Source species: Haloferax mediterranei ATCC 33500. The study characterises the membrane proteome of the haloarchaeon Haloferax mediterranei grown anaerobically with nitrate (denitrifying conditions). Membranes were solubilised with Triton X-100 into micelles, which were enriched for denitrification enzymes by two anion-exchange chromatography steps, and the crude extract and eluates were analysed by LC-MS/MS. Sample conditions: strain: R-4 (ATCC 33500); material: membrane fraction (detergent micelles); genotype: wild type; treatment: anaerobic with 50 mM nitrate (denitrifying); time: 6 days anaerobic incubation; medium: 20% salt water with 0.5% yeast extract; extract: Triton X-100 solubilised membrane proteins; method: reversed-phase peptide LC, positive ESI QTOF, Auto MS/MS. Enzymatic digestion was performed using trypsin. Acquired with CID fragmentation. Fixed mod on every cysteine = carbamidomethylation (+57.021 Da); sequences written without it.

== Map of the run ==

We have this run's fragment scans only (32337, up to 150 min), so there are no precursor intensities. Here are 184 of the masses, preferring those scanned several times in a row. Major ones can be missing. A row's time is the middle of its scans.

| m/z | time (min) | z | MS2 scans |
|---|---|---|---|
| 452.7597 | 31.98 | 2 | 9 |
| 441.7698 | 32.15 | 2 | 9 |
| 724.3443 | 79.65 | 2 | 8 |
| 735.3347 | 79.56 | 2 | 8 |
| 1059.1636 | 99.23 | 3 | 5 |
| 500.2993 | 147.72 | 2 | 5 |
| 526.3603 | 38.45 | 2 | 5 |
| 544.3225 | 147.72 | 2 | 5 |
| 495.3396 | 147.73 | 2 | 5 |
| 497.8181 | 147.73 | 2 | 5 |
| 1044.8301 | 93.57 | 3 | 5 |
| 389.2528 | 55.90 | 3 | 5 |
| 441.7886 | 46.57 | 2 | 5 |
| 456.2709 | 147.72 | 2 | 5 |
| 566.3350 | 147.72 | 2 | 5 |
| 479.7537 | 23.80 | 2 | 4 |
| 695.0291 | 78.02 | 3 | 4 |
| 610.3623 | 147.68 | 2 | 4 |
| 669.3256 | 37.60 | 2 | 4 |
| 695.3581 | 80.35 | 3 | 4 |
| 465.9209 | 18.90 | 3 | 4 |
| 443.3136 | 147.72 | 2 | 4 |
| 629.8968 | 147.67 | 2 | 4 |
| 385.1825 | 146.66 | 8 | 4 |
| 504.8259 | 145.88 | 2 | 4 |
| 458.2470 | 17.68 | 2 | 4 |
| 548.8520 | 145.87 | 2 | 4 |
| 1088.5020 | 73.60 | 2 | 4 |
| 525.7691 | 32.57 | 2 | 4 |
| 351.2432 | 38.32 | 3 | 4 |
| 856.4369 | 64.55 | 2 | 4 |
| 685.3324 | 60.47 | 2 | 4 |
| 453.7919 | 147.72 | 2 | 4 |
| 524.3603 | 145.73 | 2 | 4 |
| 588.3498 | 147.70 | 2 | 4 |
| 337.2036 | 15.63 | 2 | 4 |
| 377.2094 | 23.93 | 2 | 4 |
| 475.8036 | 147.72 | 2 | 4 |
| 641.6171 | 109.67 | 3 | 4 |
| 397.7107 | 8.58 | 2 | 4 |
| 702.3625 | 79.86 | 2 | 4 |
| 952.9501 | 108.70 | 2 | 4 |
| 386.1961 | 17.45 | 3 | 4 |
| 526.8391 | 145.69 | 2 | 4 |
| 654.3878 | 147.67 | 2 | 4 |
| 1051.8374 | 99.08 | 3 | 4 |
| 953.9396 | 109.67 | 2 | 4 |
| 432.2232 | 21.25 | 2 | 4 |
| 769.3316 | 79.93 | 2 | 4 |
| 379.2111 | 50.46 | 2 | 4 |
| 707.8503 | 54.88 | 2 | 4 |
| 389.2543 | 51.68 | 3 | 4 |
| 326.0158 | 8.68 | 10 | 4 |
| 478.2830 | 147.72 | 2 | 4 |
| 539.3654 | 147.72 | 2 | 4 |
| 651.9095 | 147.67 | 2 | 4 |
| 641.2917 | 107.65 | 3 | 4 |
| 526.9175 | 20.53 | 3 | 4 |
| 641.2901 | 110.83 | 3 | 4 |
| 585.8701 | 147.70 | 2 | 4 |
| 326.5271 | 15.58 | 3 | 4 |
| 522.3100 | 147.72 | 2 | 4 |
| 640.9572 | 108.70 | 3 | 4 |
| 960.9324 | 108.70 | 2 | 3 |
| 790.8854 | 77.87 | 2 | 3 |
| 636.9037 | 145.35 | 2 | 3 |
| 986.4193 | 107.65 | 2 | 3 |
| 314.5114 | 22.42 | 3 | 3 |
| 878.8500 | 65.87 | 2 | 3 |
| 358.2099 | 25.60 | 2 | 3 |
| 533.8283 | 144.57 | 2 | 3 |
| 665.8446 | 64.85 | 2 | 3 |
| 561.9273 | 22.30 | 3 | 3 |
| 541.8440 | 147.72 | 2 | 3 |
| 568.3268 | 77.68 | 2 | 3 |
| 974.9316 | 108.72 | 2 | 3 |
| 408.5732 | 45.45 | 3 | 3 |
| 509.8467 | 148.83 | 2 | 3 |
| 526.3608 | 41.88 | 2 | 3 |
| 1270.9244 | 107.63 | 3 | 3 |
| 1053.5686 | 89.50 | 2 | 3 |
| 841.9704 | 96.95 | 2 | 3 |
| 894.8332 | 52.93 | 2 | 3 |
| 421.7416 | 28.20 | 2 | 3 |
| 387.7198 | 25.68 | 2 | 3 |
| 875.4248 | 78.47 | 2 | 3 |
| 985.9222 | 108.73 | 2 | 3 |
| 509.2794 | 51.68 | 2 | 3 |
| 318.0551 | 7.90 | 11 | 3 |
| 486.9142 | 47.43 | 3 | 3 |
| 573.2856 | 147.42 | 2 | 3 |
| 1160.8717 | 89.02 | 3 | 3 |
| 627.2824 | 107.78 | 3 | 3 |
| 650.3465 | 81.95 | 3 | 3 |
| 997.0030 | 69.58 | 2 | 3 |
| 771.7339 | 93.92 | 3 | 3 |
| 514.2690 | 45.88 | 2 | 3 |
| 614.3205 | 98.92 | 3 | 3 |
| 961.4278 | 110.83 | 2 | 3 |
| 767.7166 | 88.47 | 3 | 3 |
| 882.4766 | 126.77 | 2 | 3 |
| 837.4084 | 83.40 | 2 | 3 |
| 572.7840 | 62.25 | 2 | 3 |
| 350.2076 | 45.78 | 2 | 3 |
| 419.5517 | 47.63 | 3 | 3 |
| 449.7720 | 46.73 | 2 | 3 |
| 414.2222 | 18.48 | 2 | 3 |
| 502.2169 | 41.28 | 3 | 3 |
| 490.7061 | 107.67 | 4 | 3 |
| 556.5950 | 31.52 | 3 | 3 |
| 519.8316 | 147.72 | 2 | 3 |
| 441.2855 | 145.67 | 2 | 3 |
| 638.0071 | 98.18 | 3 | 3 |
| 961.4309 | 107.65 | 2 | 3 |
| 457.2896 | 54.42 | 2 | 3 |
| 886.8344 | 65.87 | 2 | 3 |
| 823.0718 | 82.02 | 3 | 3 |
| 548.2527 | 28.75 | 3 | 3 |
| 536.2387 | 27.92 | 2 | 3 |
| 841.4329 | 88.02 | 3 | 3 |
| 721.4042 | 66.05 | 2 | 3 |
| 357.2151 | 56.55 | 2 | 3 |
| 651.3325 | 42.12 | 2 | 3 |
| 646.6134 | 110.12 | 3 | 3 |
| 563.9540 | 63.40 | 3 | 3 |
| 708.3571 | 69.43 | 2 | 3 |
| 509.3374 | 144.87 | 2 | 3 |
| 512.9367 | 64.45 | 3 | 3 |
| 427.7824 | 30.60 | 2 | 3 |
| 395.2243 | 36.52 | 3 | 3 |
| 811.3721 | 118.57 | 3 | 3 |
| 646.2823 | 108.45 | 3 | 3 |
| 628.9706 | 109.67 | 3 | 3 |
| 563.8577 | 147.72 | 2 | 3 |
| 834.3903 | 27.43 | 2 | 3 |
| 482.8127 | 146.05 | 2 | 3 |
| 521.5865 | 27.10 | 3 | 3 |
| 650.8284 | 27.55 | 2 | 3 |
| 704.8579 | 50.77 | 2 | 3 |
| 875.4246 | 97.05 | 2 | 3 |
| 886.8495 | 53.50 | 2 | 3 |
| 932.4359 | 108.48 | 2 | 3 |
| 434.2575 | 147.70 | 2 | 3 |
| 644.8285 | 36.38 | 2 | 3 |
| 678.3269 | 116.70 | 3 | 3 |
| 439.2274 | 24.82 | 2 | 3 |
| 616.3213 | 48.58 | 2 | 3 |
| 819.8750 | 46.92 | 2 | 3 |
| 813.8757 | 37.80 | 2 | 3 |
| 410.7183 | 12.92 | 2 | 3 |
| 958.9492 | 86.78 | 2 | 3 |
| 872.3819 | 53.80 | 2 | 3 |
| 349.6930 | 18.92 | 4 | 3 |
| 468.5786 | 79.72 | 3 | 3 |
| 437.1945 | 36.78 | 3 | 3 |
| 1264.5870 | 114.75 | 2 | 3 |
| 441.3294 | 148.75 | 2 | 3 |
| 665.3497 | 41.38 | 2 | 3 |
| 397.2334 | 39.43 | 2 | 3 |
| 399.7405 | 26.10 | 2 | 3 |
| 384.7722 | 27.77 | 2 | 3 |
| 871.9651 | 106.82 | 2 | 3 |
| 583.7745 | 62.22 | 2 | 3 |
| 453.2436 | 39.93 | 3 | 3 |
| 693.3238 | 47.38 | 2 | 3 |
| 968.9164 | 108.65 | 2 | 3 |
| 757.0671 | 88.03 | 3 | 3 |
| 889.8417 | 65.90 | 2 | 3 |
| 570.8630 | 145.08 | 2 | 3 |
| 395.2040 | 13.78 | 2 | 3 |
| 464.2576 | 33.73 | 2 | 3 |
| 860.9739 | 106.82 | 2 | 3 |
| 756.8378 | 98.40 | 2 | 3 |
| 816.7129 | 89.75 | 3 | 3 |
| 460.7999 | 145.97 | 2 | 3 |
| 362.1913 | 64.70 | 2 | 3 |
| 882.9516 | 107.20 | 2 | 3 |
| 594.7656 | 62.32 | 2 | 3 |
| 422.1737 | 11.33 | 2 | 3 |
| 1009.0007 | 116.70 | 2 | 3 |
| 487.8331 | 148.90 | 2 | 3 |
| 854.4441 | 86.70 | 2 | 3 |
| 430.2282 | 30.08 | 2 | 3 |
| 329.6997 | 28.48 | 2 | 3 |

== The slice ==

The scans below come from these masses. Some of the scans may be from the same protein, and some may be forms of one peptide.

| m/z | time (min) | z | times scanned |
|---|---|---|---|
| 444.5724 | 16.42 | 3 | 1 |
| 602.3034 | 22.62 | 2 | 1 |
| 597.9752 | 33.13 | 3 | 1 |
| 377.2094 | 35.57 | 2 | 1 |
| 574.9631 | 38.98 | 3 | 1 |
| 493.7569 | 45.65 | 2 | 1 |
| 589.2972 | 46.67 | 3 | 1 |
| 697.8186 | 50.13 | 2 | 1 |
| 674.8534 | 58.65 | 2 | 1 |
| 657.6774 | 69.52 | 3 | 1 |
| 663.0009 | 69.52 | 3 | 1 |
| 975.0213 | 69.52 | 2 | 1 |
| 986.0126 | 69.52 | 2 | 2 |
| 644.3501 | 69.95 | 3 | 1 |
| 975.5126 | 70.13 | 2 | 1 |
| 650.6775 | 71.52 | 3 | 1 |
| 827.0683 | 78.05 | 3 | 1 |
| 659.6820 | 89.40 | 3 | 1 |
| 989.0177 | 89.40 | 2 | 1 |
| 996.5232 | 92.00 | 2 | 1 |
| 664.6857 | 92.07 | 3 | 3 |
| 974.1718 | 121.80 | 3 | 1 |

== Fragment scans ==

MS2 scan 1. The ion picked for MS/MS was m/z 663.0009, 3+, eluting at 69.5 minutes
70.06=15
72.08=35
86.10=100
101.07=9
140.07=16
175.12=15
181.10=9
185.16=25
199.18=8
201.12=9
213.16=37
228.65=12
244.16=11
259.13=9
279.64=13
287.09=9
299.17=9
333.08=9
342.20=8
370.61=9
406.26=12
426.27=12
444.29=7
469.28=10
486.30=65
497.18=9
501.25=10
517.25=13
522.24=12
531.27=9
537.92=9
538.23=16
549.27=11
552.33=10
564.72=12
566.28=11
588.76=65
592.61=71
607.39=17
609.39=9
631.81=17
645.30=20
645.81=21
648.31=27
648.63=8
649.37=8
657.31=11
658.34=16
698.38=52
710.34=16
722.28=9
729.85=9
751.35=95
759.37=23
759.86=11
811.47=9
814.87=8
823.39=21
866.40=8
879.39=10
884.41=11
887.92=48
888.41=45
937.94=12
Fragment matches:
175.12	y1
486.30	y4
698.38	y6
811.47	y7
759.37	y14++
823.39	y15++
549.27	y15+++
887.92	y16++
213.16	b2
342.20	b3
469.28	y4-NH3
185.16	a2
657.31	precursor-NH3+++
299.17	int QVA
70.06	imm. P
72.08	imm. V
86.10	imm. L/I
101.07	imm. Q
First choice: IVEQVAANPTDIPDPITR with a potassium ion in place of a proton (+37.956 Da); the site is not settled (40%)
From: Copper-containing nitrite reductase (aniA, I3R6L2), if the peptide is right

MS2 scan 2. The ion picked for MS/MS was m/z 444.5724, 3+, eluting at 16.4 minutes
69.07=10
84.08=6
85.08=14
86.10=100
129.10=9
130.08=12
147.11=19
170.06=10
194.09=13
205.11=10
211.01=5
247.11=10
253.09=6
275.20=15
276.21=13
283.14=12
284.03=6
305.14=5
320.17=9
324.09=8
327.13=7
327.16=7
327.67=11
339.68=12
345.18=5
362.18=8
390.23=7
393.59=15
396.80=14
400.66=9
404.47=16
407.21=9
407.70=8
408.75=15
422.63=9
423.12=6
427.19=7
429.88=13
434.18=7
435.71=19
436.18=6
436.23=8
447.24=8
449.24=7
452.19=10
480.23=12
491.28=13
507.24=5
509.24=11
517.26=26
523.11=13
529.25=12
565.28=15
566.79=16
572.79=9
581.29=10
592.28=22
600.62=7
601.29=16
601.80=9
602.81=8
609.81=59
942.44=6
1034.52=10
Fragment matches:
147.11	y1
275.20	y2
390.23	y3
491.28	y4
327.67	y5++
517.26	y8++
345.18	y8+++
581.29	y9++
609.81	y10++
436.23	b4
565.28	b5
283.14	b5++
339.68	b6++
529.25	b9++
130.08	y1-NH3
572.79	y9-NH3++
601.29	y10-NH3++
507.24	int ELYT
86.10	imm. L/I
First choice: IGQHELYTDKK (99%)
From: Copper-containing nitrite reductase (aniA, I3R6L2)

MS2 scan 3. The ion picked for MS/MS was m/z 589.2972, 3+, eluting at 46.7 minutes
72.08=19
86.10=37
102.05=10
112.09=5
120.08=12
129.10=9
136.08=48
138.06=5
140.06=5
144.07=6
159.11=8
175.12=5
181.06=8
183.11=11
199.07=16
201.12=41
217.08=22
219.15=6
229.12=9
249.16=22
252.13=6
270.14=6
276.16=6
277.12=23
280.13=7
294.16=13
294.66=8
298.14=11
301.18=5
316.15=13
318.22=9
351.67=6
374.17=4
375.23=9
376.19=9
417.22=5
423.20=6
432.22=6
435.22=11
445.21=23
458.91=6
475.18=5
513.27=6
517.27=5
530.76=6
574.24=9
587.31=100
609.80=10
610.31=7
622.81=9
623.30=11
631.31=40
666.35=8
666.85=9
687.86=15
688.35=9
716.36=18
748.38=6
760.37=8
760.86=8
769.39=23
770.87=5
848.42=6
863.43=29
Fragment matches:
318.22	y2
631.31	y10++
687.86	y11++
458.91	y11+++
769.39	y12++
229.12	b2
129.10	y1-H2O
301.18	y2-NH3
622.81	y10-NH3++
760.37	y12-H2O++
760.86	y12-NH3++
374.17	b3-H2O
102.05	a1
201.12	a2
72.08	imm. V
86.10	imm. L/I
136.08	imm. Y
First choice: EVYIGQHELYTDK(carb)K (25%) or EVYIGQHELYTDKK(carb) (15%)
Same sequence; the site is what is uncertain.
From: Copper-containing nitrite reductase (aniA, I3R6L2), if the peptide is right

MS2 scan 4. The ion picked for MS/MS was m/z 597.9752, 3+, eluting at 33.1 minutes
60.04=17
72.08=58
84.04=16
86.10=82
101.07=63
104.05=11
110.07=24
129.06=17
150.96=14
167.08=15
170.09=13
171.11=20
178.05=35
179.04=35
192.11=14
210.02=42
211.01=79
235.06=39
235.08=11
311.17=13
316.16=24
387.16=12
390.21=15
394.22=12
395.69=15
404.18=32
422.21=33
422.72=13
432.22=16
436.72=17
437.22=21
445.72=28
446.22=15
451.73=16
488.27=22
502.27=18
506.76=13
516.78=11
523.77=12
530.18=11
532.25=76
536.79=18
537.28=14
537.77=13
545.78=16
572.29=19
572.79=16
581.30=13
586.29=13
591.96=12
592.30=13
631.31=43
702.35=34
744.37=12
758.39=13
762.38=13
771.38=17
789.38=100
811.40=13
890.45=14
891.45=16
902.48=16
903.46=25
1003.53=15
Fragment matches:
404.18	y3
532.25	y4
631.31	y5
316.16	y5++
702.35	y6
789.38	y7
902.48	y8
451.73	y8++
811.40	y15++
171.11	b2
422.21	b4
762.38	b8
890.45	b9
445.72	b9++
1003.53	b10
502.27	b10++
545.78	b11++
581.30	b12++
387.16	y3-NH3
771.38	y7-H2O
506.76	y9-H2O++
744.37	b8-H2O
436.72	b9-H2O++
437.22	b9-NH3++
536.79	b11-H2O++
537.28	b11-NH3++
572.29	b12-H2O++
572.79	b12-NH3++
394.22	a4
591.96	precursor-H2O+++
592.30	precursor-NH3+++
60.04	imm. S
72.08	imm. V
84.04	imm. Q-NH3
86.10	imm. L/I
101.07	imm. Q
110.07	imm. H
891.45	b9 M+1
First choice: VANHPVGSQLSAVQNDR (99%)
From: Ferrichrome-binding protein (C439_11048, M0IUX7)

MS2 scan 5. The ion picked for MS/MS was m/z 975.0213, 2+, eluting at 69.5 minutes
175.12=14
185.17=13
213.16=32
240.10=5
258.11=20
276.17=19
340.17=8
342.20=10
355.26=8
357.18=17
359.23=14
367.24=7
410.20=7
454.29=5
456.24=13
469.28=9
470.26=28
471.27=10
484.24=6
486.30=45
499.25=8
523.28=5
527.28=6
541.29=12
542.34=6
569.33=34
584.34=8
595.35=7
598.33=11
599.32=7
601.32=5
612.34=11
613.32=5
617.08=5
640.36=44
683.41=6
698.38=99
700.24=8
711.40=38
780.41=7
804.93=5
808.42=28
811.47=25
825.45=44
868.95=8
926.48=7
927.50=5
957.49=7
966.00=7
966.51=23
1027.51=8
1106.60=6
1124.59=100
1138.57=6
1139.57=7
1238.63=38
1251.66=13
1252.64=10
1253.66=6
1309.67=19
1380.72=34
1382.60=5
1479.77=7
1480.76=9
Fragment matches:
175.12	y1
276.17	y2
486.30	y4
601.32	y5
698.38	y6
811.47	y7
926.48	y8
1124.59	y10
1238.63	y11
1309.67	y12
1380.72	y13
1479.77	y14
868.95	y16++
213.16	b2
342.20	b3
470.26	b4
569.33	b5
640.36	b6
711.40	b7
825.45	b8
1138.57	b11
1251.66	b12
469.28	y4-NH3
1106.60	y10-H2O
808.42	b8-NH3
185.17	a2
683.41	a7
966.00	precursor-H2O++
966.51	precursor-NH3++
240.10	int EQ-H2O
258.11	int EQ
357.18	int VEQ
456.24	int VEQV
1139.57	b11 M+1
First choice: IVEQVAANPTDIPDPITR (99%)
From: Copper-containing nitrite reductase (aniA, I3R6L2)

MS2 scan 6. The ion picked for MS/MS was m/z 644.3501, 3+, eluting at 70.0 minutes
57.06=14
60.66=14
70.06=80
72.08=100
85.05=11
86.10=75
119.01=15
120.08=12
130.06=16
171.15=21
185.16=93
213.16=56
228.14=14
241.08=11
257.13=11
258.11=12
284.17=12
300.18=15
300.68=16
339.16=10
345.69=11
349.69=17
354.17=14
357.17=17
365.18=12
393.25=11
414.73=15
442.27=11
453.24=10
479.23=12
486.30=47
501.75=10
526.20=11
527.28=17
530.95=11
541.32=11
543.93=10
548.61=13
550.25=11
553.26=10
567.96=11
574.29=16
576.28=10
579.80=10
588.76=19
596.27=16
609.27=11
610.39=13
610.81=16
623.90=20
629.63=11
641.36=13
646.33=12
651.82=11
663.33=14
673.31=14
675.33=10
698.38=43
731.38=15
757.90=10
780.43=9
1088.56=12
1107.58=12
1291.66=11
Fragment matches:
486.30	y4
698.38	y6
349.69	y6++
610.81	y11++
1291.66	y12
646.33	y12++
731.38	y14++
213.16	b2
1088.56	y10-H2O
453.24	b4-NH3
185.16	a2
257.13	int AAN
258.11	int EQ
354.17	int AANP
357.17	int VEQ
70.06	imm. P
72.08	imm. V
86.10	imm. L/I
First choice: IVEQVAANPT(-h2o)DIPDPITR (25%) or IVEQVAANPTD(-h2o)IPDPITR (10%)
Same sequence; the site is what is uncertain.
From: Copper-containing nitrite reductase (aniA, I3R6L2), if the peptide is right

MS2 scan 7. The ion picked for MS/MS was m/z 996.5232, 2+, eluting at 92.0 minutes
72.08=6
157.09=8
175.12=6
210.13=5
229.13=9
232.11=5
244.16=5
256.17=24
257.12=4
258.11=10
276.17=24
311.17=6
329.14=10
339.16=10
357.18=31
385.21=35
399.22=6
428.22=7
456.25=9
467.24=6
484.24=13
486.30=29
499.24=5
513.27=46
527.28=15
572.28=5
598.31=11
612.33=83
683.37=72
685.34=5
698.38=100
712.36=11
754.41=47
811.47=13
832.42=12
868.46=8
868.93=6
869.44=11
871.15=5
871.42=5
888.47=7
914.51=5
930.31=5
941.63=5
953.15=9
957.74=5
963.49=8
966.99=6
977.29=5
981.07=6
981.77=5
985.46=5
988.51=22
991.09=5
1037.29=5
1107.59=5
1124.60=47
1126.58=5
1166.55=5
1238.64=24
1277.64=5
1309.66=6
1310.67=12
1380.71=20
Against scan 5, the neutral mass is about 43.00 Da heavier. Recurring here: that scan's y2, y4, y6, y7, y10, y11, y12 and y13. Moved by the same mass: scan 5's b2 to 256.17, b3 to 385.21, b4 to 513.27, b5 to 612.33, b6 to 683.37.
Fragment matches:
175.12	y1
276.17	y2
486.30	y4
698.38	y6
811.47	y7
1124.60	y10
1238.64	y11
1309.66	y12
1380.71	y13
256.17	b2
385.21	b3
513.27	b4
612.33	b5
683.37	b6
754.41	b7
868.46	b8
1277.64	b12-NH3
258.11	int EQ
357.18	int VEQ
456.25	int VEQV
72.08	imm. V
First choice: (carb)-IVEQVAANPTDIPDPITR (90%)
From: Copper-containing nitrite reductase (aniA, I3R6L2)

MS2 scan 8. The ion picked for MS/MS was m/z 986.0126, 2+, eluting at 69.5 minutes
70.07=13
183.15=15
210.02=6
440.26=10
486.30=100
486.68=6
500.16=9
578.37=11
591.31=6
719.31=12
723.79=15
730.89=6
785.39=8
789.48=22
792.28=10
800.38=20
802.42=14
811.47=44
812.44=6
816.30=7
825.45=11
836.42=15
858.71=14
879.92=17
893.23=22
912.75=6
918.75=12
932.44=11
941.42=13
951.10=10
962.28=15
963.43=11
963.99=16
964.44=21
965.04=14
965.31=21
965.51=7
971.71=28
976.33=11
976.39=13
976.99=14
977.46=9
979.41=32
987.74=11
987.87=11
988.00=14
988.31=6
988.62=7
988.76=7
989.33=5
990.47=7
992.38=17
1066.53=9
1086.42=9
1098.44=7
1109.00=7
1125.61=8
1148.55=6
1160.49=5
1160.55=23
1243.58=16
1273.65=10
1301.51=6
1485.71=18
Fragment matches: none made
First choice: not identified

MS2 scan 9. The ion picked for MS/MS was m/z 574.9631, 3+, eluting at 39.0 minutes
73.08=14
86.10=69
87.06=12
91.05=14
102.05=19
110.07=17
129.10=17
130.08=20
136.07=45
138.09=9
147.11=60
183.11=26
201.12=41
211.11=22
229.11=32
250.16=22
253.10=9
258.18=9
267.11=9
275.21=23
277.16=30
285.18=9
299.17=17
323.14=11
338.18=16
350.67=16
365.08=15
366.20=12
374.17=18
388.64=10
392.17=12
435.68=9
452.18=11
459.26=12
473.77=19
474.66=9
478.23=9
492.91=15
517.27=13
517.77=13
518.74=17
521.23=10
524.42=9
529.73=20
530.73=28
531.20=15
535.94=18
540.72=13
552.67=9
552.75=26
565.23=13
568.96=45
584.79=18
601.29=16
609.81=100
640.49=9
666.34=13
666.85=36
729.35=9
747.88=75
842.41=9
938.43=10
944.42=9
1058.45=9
Relative to scan 2, the neutral mass is about 391.17 Da heavier. The peaks in common include scan 2's y1, y2, y8++ and y10++.
Fragment matches:
147.11	y1
275.21	y2
517.27	y8++
609.81	y10++
666.34	y11++
747.88	y12++
229.11	b2
392.17	b3
129.10	y1-H2O
130.08	y1-NH3
258.18	y2-NH3
601.29	y10-NH3++
374.17	b3-H2O
938.43	b8-H2O
102.05	a1
201.12	a2
568.96	precursor-H2O+++
277.16	int YI
299.17	int IGQ
323.14	int GQH
86.10	imm. L/I
136.07	imm. Y
517.77	y8++ M+1
First choice: EVYIGQHELYTDKK (90%)
From: Copper-containing nitrite reductase (aniA, I3R6L2)

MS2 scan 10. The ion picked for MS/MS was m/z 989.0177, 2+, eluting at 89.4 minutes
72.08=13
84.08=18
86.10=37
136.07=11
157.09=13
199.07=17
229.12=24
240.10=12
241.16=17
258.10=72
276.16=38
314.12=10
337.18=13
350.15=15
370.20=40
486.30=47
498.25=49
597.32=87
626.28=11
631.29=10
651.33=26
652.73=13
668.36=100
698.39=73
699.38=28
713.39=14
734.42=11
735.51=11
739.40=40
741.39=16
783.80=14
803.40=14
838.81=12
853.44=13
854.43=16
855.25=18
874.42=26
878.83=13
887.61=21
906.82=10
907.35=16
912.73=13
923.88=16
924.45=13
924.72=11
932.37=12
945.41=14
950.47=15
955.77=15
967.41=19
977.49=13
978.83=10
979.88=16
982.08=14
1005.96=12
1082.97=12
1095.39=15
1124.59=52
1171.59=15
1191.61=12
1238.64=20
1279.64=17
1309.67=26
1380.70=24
Relative to scan 5, the neutral mass is about 27.99 Da heavier. Recurring here: scan 5's y4, y6, y10, y11, y12 and y13. Shifted by that mass: scan 5's b2 to 241.16, b3 to 370.20, b4 to 498.25, b5 to 597.32, b6 to 668.36.
Fragment matches:
486.30	y4
698.39	y6
1124.59	y10
1238.64	y11
1309.67	y12
1380.70	y13
241.16	b2
370.20	b3
498.25	b4
597.32	b5
668.36	b6
739.40	b7
853.44	b8
1279.64	b12
651.33	b6-NH3
229.12	int VE
72.08	imm. V
86.10	imm. L/I
First choice: (fo)-IVEQVAANPTDIPDPITR (90%)
From: Copper-containing nitrite reductase (aniA, I3R6L2)

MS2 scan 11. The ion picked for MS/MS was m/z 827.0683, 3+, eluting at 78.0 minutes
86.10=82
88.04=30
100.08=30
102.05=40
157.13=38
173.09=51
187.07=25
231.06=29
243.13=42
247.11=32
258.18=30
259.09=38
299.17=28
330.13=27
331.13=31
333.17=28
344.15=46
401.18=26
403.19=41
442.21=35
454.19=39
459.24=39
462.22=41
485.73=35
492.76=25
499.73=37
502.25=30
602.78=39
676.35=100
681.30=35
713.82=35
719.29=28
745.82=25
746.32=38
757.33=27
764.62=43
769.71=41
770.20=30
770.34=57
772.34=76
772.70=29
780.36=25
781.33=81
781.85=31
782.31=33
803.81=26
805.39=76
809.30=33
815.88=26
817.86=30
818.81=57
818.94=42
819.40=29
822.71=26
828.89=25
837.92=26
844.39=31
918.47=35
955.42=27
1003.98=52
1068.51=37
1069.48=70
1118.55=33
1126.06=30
Fragment matches: none made
First choice: not identified

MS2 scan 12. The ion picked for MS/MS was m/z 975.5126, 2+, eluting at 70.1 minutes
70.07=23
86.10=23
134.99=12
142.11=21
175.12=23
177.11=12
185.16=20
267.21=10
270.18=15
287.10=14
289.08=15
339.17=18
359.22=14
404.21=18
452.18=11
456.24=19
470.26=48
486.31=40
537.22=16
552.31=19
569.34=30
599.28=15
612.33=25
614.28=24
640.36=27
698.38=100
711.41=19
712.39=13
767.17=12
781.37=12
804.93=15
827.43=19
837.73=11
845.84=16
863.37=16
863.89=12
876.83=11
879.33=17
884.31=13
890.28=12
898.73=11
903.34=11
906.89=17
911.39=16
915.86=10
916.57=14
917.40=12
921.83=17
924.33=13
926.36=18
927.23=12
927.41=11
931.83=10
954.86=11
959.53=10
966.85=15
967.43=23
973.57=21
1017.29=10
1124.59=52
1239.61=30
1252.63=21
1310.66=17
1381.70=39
Against scan 5, the neutral mass is about 0.98 Da heavier. The peaks in common include scan 5's b4, b5, b6, b7, y1, y4, y6 and y10. Shifted by that mass: scan 5's b12 to 1252.63, y11 to 1239.61, y12 to 1310.66, y13 to 1381.70.
Fragment matches:
175.12	y1
486.31	y4
698.38	y6
1124.59	y10
1239.61	y11
1310.66	y12
1381.70	y13
804.93	y15++
470.26	b4
569.34	b5
640.36	b6
711.41	b7
1252.63	b12
552.31	b5-NH3
185.16	a2
70.07	imm. P
86.10	imm. L/I
First choice: IVEQVAAN(deam)PTDIPDPITR (99%)
From: Copper-containing nitrite reductase (aniA, I3R6L2)

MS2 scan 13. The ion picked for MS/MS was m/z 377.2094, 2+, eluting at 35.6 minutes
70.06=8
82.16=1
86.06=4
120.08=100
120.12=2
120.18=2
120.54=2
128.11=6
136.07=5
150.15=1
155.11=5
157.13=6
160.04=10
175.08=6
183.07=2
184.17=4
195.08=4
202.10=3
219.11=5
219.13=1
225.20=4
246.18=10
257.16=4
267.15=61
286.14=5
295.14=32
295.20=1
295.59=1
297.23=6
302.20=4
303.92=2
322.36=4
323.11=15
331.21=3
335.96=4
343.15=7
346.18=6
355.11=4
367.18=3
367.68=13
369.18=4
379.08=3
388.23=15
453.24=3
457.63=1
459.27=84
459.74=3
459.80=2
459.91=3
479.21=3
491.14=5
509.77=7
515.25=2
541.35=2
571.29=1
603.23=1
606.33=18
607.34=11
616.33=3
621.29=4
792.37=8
Fragment matches:
331.21	y3
388.23	y4
459.27	y5
606.33	y6
295.14	b2
257.16	y2-NH3
267.15	a2
120.08	imm. F
First choice: FFAGGVR (90%)
From: Ferrichrome-binding protein (C439_11048, M0IUX7)

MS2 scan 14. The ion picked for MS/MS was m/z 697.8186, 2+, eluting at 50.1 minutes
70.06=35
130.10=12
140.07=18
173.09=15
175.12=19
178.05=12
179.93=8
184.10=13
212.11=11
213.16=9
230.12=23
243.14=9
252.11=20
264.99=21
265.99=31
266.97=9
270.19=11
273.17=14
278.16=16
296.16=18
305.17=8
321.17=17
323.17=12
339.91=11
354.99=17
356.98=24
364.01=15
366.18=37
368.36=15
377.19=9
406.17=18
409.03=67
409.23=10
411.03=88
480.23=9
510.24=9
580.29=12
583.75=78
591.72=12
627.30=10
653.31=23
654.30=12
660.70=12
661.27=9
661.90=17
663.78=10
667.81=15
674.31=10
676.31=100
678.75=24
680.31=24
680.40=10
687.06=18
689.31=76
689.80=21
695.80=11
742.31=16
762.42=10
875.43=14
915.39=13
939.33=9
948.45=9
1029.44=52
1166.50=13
Fragment matches:
175.12	y1
377.19	y3
653.31	y5
915.39	y7
1029.44	y8
1166.50	y9
583.75	y9++
366.18	b3
480.23	b4
627.30	b5
742.31	b6
212.11	b2-NH3
689.31	precursor-NH3++
First choice: GK(carb)HNFDFEAMR (60%) or (carb)-GKHNFDFEAMR (30%)
Same sequence; the site is what is uncertain.
From: Copper-containing nitrite reductase (aniA, I3R6L2)

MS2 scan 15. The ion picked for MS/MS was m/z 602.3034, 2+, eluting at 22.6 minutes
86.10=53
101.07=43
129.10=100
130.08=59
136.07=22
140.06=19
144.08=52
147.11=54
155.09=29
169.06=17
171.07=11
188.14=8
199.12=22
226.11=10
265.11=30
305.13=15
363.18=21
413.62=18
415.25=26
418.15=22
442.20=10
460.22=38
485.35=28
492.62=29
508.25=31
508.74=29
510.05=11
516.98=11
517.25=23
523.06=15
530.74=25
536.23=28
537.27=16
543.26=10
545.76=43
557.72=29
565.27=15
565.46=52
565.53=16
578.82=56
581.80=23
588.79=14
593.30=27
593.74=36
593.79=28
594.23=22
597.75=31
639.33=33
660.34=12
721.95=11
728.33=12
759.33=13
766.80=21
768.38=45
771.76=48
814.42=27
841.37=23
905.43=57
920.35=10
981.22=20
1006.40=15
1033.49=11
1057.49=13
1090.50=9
Compared with scan 2, this peptide measures about 128.10 Da lighter. The peaks in common include scan 2's b5 and y1. Moved by the same mass, divided by the ion's charge: scan 2's y4 to 363.18 (y3 here), y10++ to 545.76 (y9++ here).
Fragment matches:
147.11	y1
363.18	y3
639.33	y5
768.38	y6
905.43	y7
1033.49	y8
517.25	y8++
1090.50	y9
545.76	y9++
565.27	b5
1057.49	b9
130.08	y1-NH3
508.25	y4-H2O
508.74	y8-NH3++
660.34	b6-H2O
537.27	a5
593.30	precursor-H2O++
593.79	precursor-NH3++
86.10	imm. L/I
101.07	imm. Q
136.07	imm. Y
First choice: IGQHELYTDK (99%)
From: Copper-containing nitrite reductase (aniA, I3R6L2)

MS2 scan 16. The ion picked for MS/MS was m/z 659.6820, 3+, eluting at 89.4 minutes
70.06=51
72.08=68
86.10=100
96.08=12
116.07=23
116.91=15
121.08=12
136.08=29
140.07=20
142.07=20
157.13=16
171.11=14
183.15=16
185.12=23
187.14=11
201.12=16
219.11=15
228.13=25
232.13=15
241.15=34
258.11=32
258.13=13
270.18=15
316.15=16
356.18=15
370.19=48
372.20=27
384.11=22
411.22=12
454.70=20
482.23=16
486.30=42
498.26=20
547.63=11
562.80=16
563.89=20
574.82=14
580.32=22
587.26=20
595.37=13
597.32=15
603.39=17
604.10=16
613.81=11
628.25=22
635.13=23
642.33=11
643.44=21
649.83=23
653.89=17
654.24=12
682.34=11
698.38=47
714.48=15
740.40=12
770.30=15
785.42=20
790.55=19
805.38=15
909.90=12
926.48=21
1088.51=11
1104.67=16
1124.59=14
Fragment matches:
486.30	y4
698.38	y6
926.48	y8
1124.59	y10
562.80	y10++
241.15	b2
370.19	b3
498.26	b4
597.32	b5
682.34	y13-NH3++
70.06	imm. P
72.08	imm. V
86.10	imm. L/I
First choice: (fo)-IVEQVAANPTDIPDPITR (40%)
From: Copper-containing nitrite reductase (aniA, I3R6L2), if the peptide is right

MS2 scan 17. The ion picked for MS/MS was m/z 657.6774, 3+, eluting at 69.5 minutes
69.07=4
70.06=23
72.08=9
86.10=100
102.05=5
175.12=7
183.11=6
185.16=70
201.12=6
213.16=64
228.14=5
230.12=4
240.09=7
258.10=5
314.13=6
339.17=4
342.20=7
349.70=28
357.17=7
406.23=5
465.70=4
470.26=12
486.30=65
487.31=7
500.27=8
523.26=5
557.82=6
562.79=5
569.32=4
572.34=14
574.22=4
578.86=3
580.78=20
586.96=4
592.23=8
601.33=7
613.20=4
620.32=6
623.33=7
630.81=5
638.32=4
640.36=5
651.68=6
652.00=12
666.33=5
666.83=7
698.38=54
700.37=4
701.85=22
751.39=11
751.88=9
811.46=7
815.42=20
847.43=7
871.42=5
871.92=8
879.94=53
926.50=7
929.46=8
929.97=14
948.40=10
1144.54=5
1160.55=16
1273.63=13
Fragment matches: none made
First choice: unknown

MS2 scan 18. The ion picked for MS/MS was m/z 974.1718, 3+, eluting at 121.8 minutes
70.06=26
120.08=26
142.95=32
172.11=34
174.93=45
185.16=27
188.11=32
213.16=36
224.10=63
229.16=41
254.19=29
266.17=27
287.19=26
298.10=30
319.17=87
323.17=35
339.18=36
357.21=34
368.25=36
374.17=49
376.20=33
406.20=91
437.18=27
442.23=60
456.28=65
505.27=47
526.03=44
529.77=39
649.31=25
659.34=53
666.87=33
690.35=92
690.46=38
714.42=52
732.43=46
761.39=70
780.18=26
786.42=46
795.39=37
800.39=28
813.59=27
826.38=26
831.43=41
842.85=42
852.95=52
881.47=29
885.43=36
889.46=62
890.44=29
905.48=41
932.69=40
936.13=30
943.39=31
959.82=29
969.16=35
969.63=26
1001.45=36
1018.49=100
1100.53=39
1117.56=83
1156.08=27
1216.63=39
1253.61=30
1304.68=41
Fragment matches: none made
First choice: unidentified

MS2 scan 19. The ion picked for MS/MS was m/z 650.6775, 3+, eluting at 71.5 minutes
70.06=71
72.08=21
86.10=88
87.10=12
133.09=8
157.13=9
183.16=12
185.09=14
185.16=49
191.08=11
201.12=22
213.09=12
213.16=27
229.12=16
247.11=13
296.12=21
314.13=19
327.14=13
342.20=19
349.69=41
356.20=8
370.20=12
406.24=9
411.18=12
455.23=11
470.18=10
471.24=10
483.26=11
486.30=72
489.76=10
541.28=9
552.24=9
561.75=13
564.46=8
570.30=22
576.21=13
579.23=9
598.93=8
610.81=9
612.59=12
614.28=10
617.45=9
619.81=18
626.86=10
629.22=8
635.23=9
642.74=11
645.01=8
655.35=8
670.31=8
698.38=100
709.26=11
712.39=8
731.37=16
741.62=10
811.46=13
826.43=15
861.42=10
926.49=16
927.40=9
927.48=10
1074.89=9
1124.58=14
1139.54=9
The same neutral mass as scan 12, in a different charge state. A modification may sit on another residue here, which would move the fragments between the two sites. The peaks in common include that scan's y4, y6 and y10.
Fragment matches:
486.30	y4
698.38	y6
349.69	y6++
811.46	y7
406.24	y7++
926.49	y8
1124.58	y10
619.81	y11++
655.35	y12++
213.16	b2
342.20	b3
471.24	b4
570.30	b5
712.39	b7
826.43	b8
1139.54	b11
455.23	y8-NH3++
610.81	y11-H2O++
731.37	y14-H2O++
185.16	a2
645.01	precursor-NH3+++
185.09	int PD-CO
213.09	int PD
296.12	int PTD-H2O
314.13	int PTD
70.06	imm. P
72.08	imm. V
86.10	imm. L/I
First choice: IVEQ(deam)VAANPTDIPDPITR (99%)
From: Copper-containing nitrite reductase (aniA, I3R6L2)

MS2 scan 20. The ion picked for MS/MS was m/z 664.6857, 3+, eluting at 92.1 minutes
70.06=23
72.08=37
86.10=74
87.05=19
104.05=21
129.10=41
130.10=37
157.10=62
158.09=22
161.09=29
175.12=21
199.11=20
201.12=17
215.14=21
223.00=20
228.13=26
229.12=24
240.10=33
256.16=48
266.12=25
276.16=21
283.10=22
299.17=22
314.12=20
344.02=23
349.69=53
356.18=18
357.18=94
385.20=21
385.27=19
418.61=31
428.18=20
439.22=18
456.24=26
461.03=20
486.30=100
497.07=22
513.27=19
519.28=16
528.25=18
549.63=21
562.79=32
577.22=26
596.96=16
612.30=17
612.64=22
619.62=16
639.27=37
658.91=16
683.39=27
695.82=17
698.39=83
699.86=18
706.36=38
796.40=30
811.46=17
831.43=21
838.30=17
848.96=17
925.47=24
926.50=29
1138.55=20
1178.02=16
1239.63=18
The same neutral mass as scan 7, at another charge and at about the same time. Recurring here: scan 7's b2, b3, b4, y1, y2, y4, y6 and y7.
Fragment matches:
175.12	y1
276.16	y2
486.30	y4
698.39	y6
349.69	y6++
811.46	y7
926.50	y8
562.79	y10++
157.10	b1
256.16	b2
385.20	b3
513.27	b4
158.09	y1-NH3
129.10	a1
357.18	int VEQ
456.24	int VEQV
70.06	imm. P
72.08	imm. V
86.10	imm. L/I
First choice: (carb)-IVEQVAANPTDIPDPITR (90%)
From: Copper-containing nitrite reductase (aniA, I3R6L2)

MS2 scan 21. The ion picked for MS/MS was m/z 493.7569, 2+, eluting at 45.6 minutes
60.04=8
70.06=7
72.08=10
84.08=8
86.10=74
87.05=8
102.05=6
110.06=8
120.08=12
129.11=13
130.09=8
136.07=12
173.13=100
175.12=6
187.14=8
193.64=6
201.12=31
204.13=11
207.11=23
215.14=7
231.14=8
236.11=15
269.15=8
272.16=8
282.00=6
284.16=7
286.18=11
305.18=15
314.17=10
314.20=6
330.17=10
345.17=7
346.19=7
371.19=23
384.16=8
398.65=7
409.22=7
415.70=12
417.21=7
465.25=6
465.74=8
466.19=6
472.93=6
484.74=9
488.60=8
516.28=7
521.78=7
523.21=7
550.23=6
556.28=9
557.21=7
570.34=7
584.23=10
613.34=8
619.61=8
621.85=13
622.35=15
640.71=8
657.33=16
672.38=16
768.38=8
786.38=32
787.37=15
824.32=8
Fragment matches:
409.22	y3
556.28	y4
657.33	y5
786.38	y6
201.12	b2
330.17	b3
768.38	y6-H2O
173.13	a2
484.74	precursor-H2O++
86.10	imm. L/I
120.08	imm. F
136.07	imm. Y
First choice: SLETFYAR (90%)
From: Ferrichrome-binding protein (C439_11048, M0IUX7)

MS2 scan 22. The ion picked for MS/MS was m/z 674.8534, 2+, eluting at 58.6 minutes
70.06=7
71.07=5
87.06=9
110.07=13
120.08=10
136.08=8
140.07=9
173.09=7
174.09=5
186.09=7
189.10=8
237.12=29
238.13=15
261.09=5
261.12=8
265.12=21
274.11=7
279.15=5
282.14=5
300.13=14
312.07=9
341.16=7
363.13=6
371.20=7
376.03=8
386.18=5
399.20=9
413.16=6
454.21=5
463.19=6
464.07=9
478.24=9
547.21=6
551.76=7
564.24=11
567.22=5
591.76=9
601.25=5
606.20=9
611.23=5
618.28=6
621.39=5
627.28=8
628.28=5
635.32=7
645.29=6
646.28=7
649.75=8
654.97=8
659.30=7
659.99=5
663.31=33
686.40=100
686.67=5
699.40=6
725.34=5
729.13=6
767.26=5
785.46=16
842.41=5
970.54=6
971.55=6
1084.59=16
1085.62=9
Fragment matches:
686.40	y6
785.46	y7
970.54	y9
1084.59	y10
265.12	b2
564.24	b5
663.31	b6
547.21	b5-NH3
645.29	b6-H2O
646.28	b6-NH3
237.12	a2
300.13	int NGQ
399.20	int PGPF
463.19	int YNGQ
70.06	imm. P
87.06	imm. N
120.08	imm. F
136.08	imm. Y
First choice: TYNGQVPGPFIR (70%)
From: Copper-containing nitrite reductase (aniA, I3R6L2), if the peptide is right

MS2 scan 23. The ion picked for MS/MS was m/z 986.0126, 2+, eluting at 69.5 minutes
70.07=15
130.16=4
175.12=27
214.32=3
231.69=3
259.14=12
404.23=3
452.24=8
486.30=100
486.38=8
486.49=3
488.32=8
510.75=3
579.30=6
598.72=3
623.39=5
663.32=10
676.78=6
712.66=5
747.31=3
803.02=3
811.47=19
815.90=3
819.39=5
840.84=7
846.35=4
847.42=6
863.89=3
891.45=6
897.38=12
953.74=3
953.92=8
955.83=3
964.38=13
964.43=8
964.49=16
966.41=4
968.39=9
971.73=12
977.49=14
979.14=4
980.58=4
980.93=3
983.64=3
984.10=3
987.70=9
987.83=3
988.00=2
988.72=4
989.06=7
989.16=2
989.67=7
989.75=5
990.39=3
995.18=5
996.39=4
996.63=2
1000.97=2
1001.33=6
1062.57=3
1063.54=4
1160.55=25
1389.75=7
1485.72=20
Fragment matches: none made
First choice: no reliable match

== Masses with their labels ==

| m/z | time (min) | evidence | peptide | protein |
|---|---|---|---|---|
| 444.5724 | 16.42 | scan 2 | IGQHELYTDKK | aniA |
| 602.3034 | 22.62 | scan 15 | IGQHELYTDK | aniA |
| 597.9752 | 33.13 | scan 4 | VANHPVGSQLSAVQNDR | Ferrichrome-binding protein (M0IUX7) |
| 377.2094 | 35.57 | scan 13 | FFAGGVR | Ferrichrome-binding protein (M0IUX7) |
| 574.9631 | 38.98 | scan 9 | EVYIGQHELYTDKK | aniA |
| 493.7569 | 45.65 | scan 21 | SLETFYAR | Ferrichrome-binding protein (M0IUX7) |
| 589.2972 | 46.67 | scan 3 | EVYIGQHELYTDK(carb)K (only a guess) | aniA, if the peptide is right |
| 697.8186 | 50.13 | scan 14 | GK(carb)HNFDFEAMR (site uncertain) | aniA |
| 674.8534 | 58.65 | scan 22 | TYNGQVPGPFIR (uncertain) | aniA, if the peptide is right |
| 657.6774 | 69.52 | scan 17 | unlabelled | - |
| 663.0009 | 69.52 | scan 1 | IVEQVAANPTDIPDPITR with a potassium ion in place of a proton (+37.956 Da) (unlocalised) (only a guess) | aniA, if the peptide is right |
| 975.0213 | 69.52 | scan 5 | IVEQVAANPTDIPDPITR | aniA |
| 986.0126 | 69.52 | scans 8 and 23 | unlabelled | - |
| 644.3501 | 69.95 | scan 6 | IVEQVAANPT(-h2o)DIPDPITR (only a guess) | aniA, if the peptide is right |
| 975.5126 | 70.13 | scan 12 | IVEQVAAN(deam)PTDIPDPITR | aniA |
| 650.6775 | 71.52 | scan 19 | IVEQ(deam)VAANPTDIPDPITR | aniA |
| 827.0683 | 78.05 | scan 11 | unlabelled | - |
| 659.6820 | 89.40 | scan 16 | (fo)-IVEQVAANPTDIPDPITR (only a guess) | aniA, if the peptide is right |
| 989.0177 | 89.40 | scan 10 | (fo)-IVEQVAANPTDIPDPITR | aniA |
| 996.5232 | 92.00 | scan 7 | (carb)-IVEQVAANPTDIPDPITR | aniA |
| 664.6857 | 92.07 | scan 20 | (carb)-IVEQVAANPTDIPDPITR | aniA |
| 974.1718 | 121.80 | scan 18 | unlabelled | - |

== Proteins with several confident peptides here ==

- Scans 2, 5, 7, 9, 10, 12, 14, 15, 19 and 20: 5 peptides of Copper-containing nitrite reductase (aniA, I3R6L2). These scans cover residues 51-68, 201-214 and 219-229 of its 359 residues. Scans 1, 3, 6, 16 and 22 may belong here too.
- Scans 4, 13 and 21: 3 peptides of Ferrichrome-binding protein (C439_11048, M0IUX7). These scans cover residues 120-127 and 335-358 of its 416 residues.